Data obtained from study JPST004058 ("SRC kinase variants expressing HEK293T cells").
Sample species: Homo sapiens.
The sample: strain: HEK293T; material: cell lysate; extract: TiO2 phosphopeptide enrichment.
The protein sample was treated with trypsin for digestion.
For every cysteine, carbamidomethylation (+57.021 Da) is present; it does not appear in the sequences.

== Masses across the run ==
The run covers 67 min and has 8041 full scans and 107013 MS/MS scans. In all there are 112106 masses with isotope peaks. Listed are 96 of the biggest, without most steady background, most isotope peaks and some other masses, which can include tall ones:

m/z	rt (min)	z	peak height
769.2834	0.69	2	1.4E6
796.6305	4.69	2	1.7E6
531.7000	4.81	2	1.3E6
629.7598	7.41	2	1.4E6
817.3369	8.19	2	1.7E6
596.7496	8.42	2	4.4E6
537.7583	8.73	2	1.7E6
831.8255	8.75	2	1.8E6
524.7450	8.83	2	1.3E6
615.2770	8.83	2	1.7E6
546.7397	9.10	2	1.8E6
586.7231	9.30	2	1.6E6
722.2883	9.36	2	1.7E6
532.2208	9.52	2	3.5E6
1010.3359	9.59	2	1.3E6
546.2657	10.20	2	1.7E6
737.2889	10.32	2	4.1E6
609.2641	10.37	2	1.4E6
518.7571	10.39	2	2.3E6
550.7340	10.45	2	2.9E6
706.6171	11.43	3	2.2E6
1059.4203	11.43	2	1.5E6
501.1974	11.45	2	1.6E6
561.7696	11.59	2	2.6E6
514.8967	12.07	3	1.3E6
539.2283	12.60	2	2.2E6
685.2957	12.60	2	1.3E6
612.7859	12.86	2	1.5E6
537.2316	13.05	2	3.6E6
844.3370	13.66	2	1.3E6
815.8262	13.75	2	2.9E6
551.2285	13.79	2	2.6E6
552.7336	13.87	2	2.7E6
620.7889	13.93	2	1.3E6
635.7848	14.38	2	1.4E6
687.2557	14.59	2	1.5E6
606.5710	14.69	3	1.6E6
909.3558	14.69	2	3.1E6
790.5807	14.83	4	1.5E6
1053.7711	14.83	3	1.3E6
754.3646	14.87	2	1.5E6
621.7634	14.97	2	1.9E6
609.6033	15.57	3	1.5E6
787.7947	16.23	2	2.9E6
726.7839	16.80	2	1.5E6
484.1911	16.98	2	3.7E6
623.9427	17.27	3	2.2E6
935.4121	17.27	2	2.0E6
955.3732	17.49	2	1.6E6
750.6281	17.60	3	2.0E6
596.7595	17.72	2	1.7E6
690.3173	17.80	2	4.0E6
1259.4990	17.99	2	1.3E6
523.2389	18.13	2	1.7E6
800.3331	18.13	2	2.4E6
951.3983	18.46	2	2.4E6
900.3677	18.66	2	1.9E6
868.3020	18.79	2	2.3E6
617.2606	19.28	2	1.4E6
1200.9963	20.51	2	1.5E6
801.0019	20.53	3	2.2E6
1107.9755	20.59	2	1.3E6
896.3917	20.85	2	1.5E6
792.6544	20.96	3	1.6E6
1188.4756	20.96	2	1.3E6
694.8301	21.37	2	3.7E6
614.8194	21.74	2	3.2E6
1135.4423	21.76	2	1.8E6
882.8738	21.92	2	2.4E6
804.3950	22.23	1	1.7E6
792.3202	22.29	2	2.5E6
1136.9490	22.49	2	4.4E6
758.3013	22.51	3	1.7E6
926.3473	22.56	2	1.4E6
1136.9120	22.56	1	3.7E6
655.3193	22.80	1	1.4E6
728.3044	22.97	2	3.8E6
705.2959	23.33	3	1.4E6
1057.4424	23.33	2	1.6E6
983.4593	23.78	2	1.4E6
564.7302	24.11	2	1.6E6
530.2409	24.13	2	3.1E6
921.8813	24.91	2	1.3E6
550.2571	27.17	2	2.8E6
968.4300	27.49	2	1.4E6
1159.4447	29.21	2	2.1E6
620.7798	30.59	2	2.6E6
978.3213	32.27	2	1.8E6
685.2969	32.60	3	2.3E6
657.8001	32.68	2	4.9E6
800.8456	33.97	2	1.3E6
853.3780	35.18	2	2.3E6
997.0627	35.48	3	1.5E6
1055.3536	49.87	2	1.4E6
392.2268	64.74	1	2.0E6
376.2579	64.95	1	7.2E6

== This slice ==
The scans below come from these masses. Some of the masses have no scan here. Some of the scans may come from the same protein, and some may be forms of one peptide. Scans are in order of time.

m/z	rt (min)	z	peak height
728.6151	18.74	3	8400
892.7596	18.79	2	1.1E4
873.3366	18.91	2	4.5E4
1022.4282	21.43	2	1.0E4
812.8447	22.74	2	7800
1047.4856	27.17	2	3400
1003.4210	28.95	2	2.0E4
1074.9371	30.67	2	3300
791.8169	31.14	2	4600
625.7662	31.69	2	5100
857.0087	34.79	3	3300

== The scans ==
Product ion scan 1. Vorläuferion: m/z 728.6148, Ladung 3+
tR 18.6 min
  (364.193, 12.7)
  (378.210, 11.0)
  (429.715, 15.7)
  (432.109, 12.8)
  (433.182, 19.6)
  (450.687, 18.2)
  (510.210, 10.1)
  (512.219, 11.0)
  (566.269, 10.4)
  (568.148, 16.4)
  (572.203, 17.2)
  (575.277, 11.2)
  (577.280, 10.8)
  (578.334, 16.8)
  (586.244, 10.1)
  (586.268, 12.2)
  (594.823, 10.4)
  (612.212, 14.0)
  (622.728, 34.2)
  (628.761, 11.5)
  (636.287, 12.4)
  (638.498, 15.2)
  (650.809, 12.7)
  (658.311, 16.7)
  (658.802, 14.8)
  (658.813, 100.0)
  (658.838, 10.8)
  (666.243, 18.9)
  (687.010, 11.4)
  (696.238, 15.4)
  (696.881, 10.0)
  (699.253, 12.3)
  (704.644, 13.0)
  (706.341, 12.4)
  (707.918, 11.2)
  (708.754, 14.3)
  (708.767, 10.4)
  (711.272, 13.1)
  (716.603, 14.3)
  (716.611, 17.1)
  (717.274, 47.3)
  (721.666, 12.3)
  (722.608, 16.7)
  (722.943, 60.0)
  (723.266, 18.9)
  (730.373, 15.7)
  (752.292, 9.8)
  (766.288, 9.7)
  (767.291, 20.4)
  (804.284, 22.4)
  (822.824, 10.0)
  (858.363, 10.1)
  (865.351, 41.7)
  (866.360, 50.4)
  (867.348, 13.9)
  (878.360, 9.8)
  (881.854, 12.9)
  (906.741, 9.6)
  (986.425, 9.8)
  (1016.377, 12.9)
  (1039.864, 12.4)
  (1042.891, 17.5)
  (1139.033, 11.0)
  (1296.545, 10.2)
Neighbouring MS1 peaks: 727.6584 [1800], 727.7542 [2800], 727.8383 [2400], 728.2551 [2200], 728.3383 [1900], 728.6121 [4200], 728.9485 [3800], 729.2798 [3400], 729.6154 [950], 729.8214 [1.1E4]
Best match: TTRT(+79.97)PDTSTY(+79.97)CYETAEK (tentative); alternatively T(+79.97)TRTPDTSTY(+79.97)CYETAEK (speculative); alternatively TTRT(+79.97)PDTSTYCY(+79.97)ETAEK (speculative); alternatively TT(+79.97)RTPDTSTY(+79.97)CYETAEK (speculative)
These differ only in where the modification sits.
Source protein: Microtubule-associated protein 1B (MAP1B, P46821), if the peptide is right
Peak identities (first sequence): 577.280 y5+, 450.687 y7++, 572.203 y8++, 622.728 y9++, 666.243 y10++, 752.292 b6+, 722.608 prec-H2O+++

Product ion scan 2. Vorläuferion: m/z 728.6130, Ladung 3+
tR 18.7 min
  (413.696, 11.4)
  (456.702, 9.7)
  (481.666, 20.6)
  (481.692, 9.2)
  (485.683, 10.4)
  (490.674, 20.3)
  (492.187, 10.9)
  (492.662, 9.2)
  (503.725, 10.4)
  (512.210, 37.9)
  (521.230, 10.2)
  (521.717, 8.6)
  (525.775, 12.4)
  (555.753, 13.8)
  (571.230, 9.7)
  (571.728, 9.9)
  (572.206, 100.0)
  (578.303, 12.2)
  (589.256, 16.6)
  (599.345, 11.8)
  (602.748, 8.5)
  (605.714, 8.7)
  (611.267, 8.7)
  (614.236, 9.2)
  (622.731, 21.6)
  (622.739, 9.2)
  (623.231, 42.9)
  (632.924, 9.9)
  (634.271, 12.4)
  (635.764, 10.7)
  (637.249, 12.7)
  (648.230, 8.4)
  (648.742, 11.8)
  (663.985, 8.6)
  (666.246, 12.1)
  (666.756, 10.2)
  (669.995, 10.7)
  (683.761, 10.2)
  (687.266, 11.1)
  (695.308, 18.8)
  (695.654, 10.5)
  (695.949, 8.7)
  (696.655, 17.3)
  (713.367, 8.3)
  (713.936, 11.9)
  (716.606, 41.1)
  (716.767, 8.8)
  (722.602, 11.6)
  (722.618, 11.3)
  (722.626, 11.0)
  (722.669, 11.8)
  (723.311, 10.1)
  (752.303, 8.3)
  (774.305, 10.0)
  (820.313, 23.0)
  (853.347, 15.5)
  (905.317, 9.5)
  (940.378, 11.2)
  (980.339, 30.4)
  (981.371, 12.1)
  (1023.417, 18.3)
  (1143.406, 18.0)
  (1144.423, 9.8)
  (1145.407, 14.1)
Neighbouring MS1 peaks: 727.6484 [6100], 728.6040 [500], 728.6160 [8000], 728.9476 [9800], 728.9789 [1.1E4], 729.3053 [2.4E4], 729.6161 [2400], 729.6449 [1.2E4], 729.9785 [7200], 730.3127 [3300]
Best match: TTRT(+79.97)PDTSTYCY(+79.97)ETAEK (fair); alternatively TT(+79.97)RTPDTSTYCY(+79.97)ETAEK (speculative); alternatively T(+79.97)TRTPDTSTYCY(+79.97)ETAEK (speculative)
These differ only in where the modification sits.
Source protein: Microtubule-associated protein 1B (MAP1B, P46821)
Peak identities (first sequence): 820.313 y6+, 980.339 y7+, 490.674 y7++, 1143.406 y8+, 572.206 y8++, 622.731 y9++, 666.246 y10++, 716.767 y11++, 752.303 b6+, 853.347 b7+, 940.378 b8+, 602.748 b10++, 481.666 y7-H2O++, 1023.417 b9-H2O+, 512.210 b9-H2O++, 695.949 prec-H3PO4+++, 722.602 prec-H2O+++

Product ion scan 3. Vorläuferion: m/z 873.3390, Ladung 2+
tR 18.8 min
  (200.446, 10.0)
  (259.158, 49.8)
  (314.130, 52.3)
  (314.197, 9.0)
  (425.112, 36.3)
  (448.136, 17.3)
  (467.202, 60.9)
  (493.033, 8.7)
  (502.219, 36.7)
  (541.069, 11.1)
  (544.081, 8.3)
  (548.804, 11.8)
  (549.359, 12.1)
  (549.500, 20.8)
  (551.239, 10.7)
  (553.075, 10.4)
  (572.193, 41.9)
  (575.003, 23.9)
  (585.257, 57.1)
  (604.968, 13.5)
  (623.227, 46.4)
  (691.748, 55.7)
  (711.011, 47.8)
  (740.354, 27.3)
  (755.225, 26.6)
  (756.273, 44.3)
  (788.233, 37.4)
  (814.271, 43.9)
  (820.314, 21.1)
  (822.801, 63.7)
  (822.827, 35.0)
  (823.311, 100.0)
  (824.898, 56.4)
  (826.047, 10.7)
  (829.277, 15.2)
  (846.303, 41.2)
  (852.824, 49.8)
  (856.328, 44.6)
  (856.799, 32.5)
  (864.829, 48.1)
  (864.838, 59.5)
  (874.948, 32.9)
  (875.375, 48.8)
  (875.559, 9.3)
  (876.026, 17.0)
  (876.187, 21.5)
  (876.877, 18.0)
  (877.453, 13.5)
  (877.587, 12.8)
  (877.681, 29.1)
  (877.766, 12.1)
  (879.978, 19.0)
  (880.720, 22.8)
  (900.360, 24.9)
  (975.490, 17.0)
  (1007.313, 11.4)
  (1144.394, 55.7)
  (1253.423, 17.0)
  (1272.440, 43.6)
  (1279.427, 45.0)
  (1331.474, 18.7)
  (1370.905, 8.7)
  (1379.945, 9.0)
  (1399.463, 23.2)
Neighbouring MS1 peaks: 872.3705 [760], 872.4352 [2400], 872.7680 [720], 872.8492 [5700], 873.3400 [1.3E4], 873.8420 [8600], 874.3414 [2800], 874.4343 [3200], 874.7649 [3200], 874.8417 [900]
Best match: TPDTSTY(+79.97)CYETAEK (tentative); alternatively TPDTSTYCY(+79.97)ETAEK (tentative)
These differ only in where the modification sits.
Source protein: Microtubule-associated protein 1B (MAP1B, P46821)
Peak identities (first sequence): 740.354 y6+, 900.360 y7+, 572.193 y8++, 1331.474 y10+, 822.801 y13++, 314.130 b3+, 502.219 b5+, 846.303 b7+, 1399.463 b11+, 585.257 b6-H2O+, 864.829 prec-NH3++

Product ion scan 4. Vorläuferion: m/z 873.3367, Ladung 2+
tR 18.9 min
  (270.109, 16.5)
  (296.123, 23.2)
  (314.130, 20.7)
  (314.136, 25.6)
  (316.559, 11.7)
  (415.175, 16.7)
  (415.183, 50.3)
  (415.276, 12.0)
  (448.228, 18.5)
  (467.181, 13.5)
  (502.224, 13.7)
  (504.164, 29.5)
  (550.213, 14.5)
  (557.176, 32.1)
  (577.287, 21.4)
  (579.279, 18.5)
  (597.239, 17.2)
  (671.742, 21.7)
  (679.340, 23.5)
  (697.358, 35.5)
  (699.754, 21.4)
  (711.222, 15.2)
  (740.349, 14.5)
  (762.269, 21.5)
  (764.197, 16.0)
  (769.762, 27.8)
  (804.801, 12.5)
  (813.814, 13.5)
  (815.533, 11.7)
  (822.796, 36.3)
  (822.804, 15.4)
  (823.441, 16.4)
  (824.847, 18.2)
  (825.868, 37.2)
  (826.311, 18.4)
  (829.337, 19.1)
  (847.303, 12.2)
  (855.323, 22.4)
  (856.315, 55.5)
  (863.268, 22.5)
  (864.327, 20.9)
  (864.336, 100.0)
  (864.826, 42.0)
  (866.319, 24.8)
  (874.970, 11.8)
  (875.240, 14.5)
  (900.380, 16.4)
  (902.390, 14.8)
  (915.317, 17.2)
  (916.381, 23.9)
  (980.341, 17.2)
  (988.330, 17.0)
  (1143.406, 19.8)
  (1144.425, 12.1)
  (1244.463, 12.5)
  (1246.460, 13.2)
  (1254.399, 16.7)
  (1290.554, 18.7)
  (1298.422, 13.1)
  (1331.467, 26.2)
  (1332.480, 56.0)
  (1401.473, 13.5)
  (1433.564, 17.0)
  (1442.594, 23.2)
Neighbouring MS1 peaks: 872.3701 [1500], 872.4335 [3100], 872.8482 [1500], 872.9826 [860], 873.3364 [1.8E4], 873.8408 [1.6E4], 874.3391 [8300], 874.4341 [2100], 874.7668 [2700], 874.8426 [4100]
Best match: TPDTSTY(+79.97)CYETAEK (good)
Source protein: Microtubule-associated protein 1B (MAP1B, P46821)
Peak identities: 577.287 y5+, 740.349 y6+, 900.380 y7+, 1143.406 y8+, 1244.463 y9+, 1331.467 y10+, 822.804 y13++, 314.136 b3+, 415.183 b4+, 502.224 b5+, 1298.422 b10+, 813.814 y13-H2O++, 296.123 b3-H2O+, 988.330 b8-H2O+, 864.327 prec-H2O++, 864.826 prec-NH3++

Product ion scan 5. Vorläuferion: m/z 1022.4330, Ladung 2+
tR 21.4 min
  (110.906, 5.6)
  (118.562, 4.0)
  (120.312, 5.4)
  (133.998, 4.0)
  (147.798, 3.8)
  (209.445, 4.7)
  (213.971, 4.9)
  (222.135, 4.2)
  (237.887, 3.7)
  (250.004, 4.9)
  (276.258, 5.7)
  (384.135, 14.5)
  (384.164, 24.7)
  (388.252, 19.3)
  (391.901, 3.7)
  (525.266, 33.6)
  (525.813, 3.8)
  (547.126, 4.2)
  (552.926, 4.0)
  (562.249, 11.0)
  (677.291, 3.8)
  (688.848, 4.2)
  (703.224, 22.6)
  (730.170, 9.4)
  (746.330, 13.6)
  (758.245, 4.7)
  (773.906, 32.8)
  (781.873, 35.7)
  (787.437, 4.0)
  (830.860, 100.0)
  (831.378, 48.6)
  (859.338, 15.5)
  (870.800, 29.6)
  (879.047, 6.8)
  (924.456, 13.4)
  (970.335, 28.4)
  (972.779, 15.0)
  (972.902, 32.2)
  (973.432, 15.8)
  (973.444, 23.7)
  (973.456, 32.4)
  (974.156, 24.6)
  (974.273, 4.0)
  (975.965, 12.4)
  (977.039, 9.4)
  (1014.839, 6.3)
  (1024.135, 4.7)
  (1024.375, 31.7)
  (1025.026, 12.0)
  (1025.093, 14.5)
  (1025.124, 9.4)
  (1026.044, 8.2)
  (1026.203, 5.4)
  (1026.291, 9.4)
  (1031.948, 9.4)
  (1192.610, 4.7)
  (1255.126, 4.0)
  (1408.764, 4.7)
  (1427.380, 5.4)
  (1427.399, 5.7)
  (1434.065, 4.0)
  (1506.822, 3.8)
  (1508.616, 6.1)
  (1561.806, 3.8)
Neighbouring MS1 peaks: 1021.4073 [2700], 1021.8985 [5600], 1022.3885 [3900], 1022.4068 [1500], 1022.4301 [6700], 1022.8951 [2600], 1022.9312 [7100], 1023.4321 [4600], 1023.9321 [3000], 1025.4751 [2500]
Best match: HMDPPPAPVQDRS(+79.97)PS(+79.97)PR (good)
Source protein: Microtubule-associated protein 1B (MAP1B, P46821)
Peak identities: 703.224 y5+, 859.338 y6+, 830.860 y14++, 384.135 b3+, 746.330 b7+, 1508.616 b13+, 781.873 y14-H3PO4++, 924.456 b9-H2O+, 973.444 prec-H3PO4++

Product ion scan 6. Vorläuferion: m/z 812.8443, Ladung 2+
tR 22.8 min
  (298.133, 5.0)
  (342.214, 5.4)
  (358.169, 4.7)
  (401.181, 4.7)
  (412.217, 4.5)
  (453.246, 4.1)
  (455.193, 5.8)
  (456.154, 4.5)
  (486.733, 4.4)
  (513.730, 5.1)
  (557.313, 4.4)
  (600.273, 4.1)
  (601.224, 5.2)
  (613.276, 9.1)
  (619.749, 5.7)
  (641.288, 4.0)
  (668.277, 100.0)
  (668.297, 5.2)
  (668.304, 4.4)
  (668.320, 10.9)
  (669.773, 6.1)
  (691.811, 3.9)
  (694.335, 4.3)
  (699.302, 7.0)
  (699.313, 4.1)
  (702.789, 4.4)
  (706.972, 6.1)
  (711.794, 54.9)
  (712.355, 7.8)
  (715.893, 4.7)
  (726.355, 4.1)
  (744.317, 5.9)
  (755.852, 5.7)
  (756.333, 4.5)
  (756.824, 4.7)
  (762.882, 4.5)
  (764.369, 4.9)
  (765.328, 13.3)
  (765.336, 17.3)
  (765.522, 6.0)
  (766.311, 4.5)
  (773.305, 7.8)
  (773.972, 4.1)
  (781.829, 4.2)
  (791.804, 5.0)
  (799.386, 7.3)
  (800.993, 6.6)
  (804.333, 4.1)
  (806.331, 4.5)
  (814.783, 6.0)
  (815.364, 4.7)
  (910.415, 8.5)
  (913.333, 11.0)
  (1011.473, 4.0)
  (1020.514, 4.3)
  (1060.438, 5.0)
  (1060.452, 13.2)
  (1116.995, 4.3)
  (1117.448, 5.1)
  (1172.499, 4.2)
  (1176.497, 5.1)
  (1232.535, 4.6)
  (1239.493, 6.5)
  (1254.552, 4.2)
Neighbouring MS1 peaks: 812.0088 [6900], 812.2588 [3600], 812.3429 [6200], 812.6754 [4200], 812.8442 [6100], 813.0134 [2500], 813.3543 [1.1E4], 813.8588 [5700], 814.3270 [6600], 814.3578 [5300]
Best match: TTSPPEVSGY(+79.97)SYEK (speculative); alternatively TTSPPEVSGYS(+79.97)YEK (speculative); alternatively TTSPPEVSGYSY(+79.97)EK (speculative); alternatively TTSPPEVS(+79.97)GYSYEK (speculative)
These differ only in where the modification sits.
Source protein: Microtubule-associated protein 1B (MAP1B, P46821)
Peak identities (first sequence): 913.333 y7+, 619.749 y10++, 668.277 y11++, 711.794 y12++, 613.276 b6+, 712.355 b7+, 799.386 b8+, 702.789 y12-H2O++, 694.335 b7-H2O+, 804.333 prec-NH3++

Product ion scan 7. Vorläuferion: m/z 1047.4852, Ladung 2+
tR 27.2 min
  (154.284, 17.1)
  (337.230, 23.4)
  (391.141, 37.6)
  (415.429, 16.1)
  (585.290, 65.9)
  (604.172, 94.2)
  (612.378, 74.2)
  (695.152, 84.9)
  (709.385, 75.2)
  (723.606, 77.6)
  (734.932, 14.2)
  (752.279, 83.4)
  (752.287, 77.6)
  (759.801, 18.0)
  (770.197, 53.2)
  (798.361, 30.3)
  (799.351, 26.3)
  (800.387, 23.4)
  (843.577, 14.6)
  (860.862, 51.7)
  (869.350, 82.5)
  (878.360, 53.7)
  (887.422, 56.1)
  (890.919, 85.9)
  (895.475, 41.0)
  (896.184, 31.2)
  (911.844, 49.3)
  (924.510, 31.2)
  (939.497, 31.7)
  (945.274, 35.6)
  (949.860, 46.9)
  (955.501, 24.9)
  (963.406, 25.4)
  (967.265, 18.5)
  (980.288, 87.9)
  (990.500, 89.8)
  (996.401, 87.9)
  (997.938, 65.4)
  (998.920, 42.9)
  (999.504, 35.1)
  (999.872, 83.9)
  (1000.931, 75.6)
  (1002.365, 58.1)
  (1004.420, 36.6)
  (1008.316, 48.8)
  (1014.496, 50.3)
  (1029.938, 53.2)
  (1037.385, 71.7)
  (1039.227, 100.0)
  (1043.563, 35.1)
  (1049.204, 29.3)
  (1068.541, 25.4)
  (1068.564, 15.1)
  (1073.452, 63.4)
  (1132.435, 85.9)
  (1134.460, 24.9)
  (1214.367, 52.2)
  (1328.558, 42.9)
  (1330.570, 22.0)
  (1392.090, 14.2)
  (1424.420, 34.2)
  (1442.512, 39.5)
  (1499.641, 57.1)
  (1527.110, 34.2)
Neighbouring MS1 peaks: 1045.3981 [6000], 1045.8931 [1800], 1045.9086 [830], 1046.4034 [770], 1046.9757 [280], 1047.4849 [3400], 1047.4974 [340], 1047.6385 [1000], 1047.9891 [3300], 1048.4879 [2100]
Best match: VPASETS(+79.97)PGPPPMGPPPPSSK (speculative)
Source protein: Steroid receptor RNA activator 1 (SRA1, Q9HD15), if the peptide is right
Peak identities: 709.385 y7+, 997.938 y20++, 585.290 b6+, 752.287 b7+, 1328.558 b13+

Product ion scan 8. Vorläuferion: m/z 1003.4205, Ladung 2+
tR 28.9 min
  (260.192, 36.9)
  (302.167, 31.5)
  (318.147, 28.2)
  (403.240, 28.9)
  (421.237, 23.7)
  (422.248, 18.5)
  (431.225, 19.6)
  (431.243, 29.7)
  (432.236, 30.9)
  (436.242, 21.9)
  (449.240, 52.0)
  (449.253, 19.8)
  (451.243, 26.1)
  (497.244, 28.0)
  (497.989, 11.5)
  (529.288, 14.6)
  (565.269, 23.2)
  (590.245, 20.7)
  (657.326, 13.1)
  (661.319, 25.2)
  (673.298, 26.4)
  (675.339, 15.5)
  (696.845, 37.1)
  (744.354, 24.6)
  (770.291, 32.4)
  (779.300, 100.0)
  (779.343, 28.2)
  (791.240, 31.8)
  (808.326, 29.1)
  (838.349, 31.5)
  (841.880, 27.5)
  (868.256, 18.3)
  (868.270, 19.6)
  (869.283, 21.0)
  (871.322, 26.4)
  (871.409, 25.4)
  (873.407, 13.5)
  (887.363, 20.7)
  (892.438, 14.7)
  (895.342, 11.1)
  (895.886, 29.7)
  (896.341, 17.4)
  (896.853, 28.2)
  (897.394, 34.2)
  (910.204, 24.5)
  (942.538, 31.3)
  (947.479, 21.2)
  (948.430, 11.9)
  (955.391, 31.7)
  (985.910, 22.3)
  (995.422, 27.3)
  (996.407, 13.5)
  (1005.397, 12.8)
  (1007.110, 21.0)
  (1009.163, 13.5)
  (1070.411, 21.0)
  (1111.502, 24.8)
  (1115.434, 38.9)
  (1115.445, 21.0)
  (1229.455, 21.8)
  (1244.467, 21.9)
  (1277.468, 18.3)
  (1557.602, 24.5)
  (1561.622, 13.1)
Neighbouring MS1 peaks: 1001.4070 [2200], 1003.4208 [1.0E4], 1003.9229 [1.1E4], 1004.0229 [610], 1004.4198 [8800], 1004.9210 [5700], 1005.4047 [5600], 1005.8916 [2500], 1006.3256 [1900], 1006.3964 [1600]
Best match: ITSFPESEGYSY(+79.97)ETSTK (firm)
Source protein: Microtubule-associated protein 1B (MAP1B, P46821)
Peak identities: 436.242 y4+, 808.326 y6+, 895.342 y7+, 1115.434 y9+, 1244.467 y10+, 1557.602 y13+, 779.300 y13++, 896.341 y15++, 302.167 b3+, 449.240 b4+, 675.339 b6+, 948.430 b9+, 1111.502 b10+, 770.291 y13-H2O++, 887.363 y15-H2O++, 431.225 b4-H2O+, 657.326 b6-H2O+, 744.354 b7-H2O+, 873.407 b8-H2O+

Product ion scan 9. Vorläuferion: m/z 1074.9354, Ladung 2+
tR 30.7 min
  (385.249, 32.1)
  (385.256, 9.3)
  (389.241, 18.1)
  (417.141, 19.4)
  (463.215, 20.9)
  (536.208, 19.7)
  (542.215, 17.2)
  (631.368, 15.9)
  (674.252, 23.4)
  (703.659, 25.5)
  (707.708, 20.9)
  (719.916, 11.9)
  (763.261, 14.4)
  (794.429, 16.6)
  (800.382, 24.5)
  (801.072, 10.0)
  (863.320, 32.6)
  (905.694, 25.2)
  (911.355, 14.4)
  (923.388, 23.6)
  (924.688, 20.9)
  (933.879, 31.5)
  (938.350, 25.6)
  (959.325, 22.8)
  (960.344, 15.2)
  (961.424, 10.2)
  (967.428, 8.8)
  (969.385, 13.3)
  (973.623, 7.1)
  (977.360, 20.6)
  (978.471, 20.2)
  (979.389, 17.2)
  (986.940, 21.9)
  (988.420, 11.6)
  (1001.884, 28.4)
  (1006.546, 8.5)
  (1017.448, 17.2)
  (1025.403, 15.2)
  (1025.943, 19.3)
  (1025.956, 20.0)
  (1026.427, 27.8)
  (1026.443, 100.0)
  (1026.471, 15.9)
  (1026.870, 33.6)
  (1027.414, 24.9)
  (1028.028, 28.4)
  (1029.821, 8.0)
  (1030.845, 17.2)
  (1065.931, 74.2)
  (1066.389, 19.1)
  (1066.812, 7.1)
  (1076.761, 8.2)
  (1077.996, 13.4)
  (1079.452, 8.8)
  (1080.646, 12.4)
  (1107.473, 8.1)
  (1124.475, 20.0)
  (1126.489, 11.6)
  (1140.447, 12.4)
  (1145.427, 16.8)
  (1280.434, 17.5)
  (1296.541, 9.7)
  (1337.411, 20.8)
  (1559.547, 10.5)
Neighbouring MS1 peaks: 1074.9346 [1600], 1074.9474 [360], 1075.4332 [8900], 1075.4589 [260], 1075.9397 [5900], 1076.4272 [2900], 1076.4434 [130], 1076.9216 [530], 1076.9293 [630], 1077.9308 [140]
Best match: TTKT(+79.97)PEDGDYSY(+79.97)EIIEK (tentative); alternatively TTKT(+79.97)PEDGDY(+79.97)SYEIIEK (speculative); alternatively T(+79.97)TKTPEDGDYSY(+79.97)EIIEK (speculative)
These differ only in where the modification sits.
Source protein: Microtubule-associated protein 1B (MAP1B, P46821), if the peptide is right
Peak identities (first sequence): 389.241 y3+, 631.368 y5+, 961.424 y7+, 1124.475 y8+, 1296.541 y10+, 1025.403 b9+, 1001.884 b16++, 1107.473 y8-NH3+, 1025.943 prec-H3PO4++, 1065.931 prec-H2O++

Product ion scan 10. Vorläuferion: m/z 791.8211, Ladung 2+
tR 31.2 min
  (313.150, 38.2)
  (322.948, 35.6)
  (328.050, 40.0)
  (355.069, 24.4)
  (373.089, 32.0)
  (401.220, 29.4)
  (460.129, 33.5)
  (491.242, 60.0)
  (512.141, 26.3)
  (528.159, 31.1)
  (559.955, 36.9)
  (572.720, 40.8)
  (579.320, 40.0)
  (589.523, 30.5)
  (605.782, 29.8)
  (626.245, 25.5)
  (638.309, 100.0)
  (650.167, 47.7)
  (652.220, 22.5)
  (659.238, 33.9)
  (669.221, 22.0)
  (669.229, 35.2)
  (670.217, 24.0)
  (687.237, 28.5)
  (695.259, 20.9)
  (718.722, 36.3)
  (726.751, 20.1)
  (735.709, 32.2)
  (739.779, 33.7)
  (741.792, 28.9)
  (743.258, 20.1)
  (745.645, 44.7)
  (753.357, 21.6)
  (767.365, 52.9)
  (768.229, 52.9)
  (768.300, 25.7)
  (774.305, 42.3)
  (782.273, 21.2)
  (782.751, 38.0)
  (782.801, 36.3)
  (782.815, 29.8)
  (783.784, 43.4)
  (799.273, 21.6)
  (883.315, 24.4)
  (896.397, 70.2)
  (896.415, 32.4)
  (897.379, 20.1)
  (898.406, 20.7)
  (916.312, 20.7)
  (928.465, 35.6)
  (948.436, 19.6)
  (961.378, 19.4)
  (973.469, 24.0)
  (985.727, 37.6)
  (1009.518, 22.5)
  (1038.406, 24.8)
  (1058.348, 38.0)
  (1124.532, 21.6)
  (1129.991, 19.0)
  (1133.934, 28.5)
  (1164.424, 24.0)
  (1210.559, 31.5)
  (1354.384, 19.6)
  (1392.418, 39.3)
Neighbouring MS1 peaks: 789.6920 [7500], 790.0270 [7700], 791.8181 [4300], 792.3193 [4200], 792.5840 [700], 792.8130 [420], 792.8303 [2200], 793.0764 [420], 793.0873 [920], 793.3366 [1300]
Best match: EY(+79.97)SNIEEFAEGSK (good)
Source protein: Heterogeneous nuclear ribonucleoprotein D-like (HNRNPDL, O14979)
Peak identities: 491.242 y5+, 638.309 y6+, 767.365 y7+, 896.397 y8+, 1210.559 y11+, 605.782 y11++, 687.237 b5+, 355.069 b2-H2O+, 669.229 b5-H2O+, 670.217 b5-NH3+, 659.238 a5+, 782.815 prec-H2O++

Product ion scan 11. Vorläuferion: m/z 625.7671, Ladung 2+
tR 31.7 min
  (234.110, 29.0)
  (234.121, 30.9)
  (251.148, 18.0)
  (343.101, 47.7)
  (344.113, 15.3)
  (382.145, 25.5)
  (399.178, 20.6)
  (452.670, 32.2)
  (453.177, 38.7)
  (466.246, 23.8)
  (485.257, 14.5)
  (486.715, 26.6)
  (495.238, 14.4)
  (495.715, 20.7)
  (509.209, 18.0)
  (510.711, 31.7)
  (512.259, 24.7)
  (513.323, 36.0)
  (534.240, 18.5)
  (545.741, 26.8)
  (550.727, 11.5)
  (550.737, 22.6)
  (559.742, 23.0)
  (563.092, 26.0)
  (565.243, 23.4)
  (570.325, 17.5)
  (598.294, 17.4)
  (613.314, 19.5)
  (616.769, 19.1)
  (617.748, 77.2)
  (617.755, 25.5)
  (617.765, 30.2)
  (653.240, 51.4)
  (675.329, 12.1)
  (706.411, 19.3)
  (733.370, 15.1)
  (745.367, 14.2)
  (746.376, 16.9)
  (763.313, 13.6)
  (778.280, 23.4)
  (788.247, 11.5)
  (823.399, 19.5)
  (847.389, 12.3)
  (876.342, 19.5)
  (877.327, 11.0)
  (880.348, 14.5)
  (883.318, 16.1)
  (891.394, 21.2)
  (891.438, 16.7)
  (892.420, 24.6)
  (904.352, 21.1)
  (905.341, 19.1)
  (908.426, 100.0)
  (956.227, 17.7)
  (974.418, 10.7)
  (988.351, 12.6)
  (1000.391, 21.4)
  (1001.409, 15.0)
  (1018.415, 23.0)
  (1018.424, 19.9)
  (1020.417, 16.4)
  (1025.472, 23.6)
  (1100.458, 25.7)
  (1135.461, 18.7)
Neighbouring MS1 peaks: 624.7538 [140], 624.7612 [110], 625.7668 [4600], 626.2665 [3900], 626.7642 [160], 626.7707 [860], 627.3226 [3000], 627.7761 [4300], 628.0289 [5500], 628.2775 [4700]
Best match: VY(+79.97)YFNHITN (firm)
Source protein: Peptidyl-prolyl cis-trans isomerase NIMA-interacting 1 (PIN1, Q13526)
Peak identities: 234.110 y2+, 598.294 y5+, 745.367 y6+, 908.426 y7+, 343.101 b2+, 653.240 b4+, 904.352 b6+, 452.670 b6++, 509.209 b7++, 559.742 b8++, 466.246 y4-H2O+, 234.121 y4-NH3++, 891.394 y7-NH3+, 1000.391 b7-NH3+, 1100.458 b8-H2O+, 550.737 b8-H2O++, 876.342 a6+, 616.769 prec-H2O++, 399.178 internal FNH

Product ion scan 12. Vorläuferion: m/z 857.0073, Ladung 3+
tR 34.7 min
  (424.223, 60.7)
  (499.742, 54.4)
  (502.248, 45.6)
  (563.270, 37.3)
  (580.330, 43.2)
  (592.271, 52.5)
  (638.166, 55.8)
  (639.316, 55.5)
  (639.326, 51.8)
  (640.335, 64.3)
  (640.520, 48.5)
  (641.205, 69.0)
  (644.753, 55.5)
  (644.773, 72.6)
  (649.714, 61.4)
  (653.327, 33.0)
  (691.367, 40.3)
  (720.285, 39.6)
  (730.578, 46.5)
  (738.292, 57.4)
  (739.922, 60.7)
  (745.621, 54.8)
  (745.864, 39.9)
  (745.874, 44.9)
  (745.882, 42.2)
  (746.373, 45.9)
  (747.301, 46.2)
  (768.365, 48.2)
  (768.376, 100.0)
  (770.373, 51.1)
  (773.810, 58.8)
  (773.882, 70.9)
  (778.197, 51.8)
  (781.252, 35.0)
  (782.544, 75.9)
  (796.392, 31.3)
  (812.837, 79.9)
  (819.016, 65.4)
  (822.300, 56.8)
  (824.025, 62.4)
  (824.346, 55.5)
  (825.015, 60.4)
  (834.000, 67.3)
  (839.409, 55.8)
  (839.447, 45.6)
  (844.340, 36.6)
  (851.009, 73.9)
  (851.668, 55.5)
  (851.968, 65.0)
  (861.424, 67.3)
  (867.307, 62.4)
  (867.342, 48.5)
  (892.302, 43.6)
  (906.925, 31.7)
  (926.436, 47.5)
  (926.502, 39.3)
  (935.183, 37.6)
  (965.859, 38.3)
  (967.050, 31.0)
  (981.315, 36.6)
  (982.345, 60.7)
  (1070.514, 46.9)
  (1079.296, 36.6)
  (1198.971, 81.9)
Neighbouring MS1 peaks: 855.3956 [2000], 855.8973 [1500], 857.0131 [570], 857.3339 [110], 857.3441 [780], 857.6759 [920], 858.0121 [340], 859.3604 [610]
Best match: TATCHS(+79.97)S(+79.97)SSPPIDAASAEPYGFR (speculative); alternatively TATCHS(+79.97)SSS(+79.97)PPIDAASAEPYGFR (speculative); alternatively TATCHSS(+79.97)SS(+79.97)PPIDAASAEPYGFR (speculative); alternatively TAT(+79.97)CHS(+79.97)SSSPPIDAASAEPYGFR (speculative)
These differ only in where the modification sits.
Source protein: Microtubule-associated protein 1B (MAP1B, P46821), if the peptide is right
Peak identities (first sequence): 639.326 y5+, 768.365 y6+, 839.409 y7+, 926.436 y8+, 592.271 y11++, 745.864 y14++, 1198.971 y21++, 1079.296 b9+, 822.300 b15++, 965.859 b18++, 981.315 b9-H3PO4+, 644.753 b12-H3PO4++, 824.346 prec-H3PO4+++, 851.009 prec-H2O+++

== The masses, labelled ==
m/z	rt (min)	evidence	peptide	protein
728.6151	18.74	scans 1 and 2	TTRT(+79.97)PDTSTYCY(+79.97)ETAEK (site uncertain)	MAP1B
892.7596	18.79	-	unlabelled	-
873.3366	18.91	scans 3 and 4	TPDTSTY(+79.97)CYETAEK	MAP1B
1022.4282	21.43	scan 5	HMDPPPAPVQDRS(+79.97)PS(+79.97)PR	MAP1B
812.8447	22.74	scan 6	TTSPPEVSGY(+79.97)SYEK (site uncertain)	MAP1B
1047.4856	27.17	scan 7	VPASETS(+79.97)PGPPPMGPPPPSSK (only a guess)	SRA1, if the peptide is right
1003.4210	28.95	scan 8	ITSFPESEGYSY(+79.97)ETSTK	MAP1B
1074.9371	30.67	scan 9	TTKT(+79.97)PEDGDYSY(+79.97)EIIEK (only a guess)	MAP1B, if the peptide is right
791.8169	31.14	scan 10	EY(+79.97)SNIEEFAEGSK	HNRNPDL
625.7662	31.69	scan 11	VY(+79.97)YFNHITN	PIN1
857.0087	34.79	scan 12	TATCHS(+79.97)S(+79.97)SSPPIDAASAEPYGFR (only a guess)	MAP1B, if the peptide is right

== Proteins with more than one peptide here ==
- Scans 2, 3, 4, 5, 6 and 8: 5 peptides of Microtubule-associated protein 1B (MAP1B, P46821). These scans cover residues 1963-1976, 2014-2047 and 2197-2213 of its 2468 residues. Scans 1, 9 and 12 may belong here too.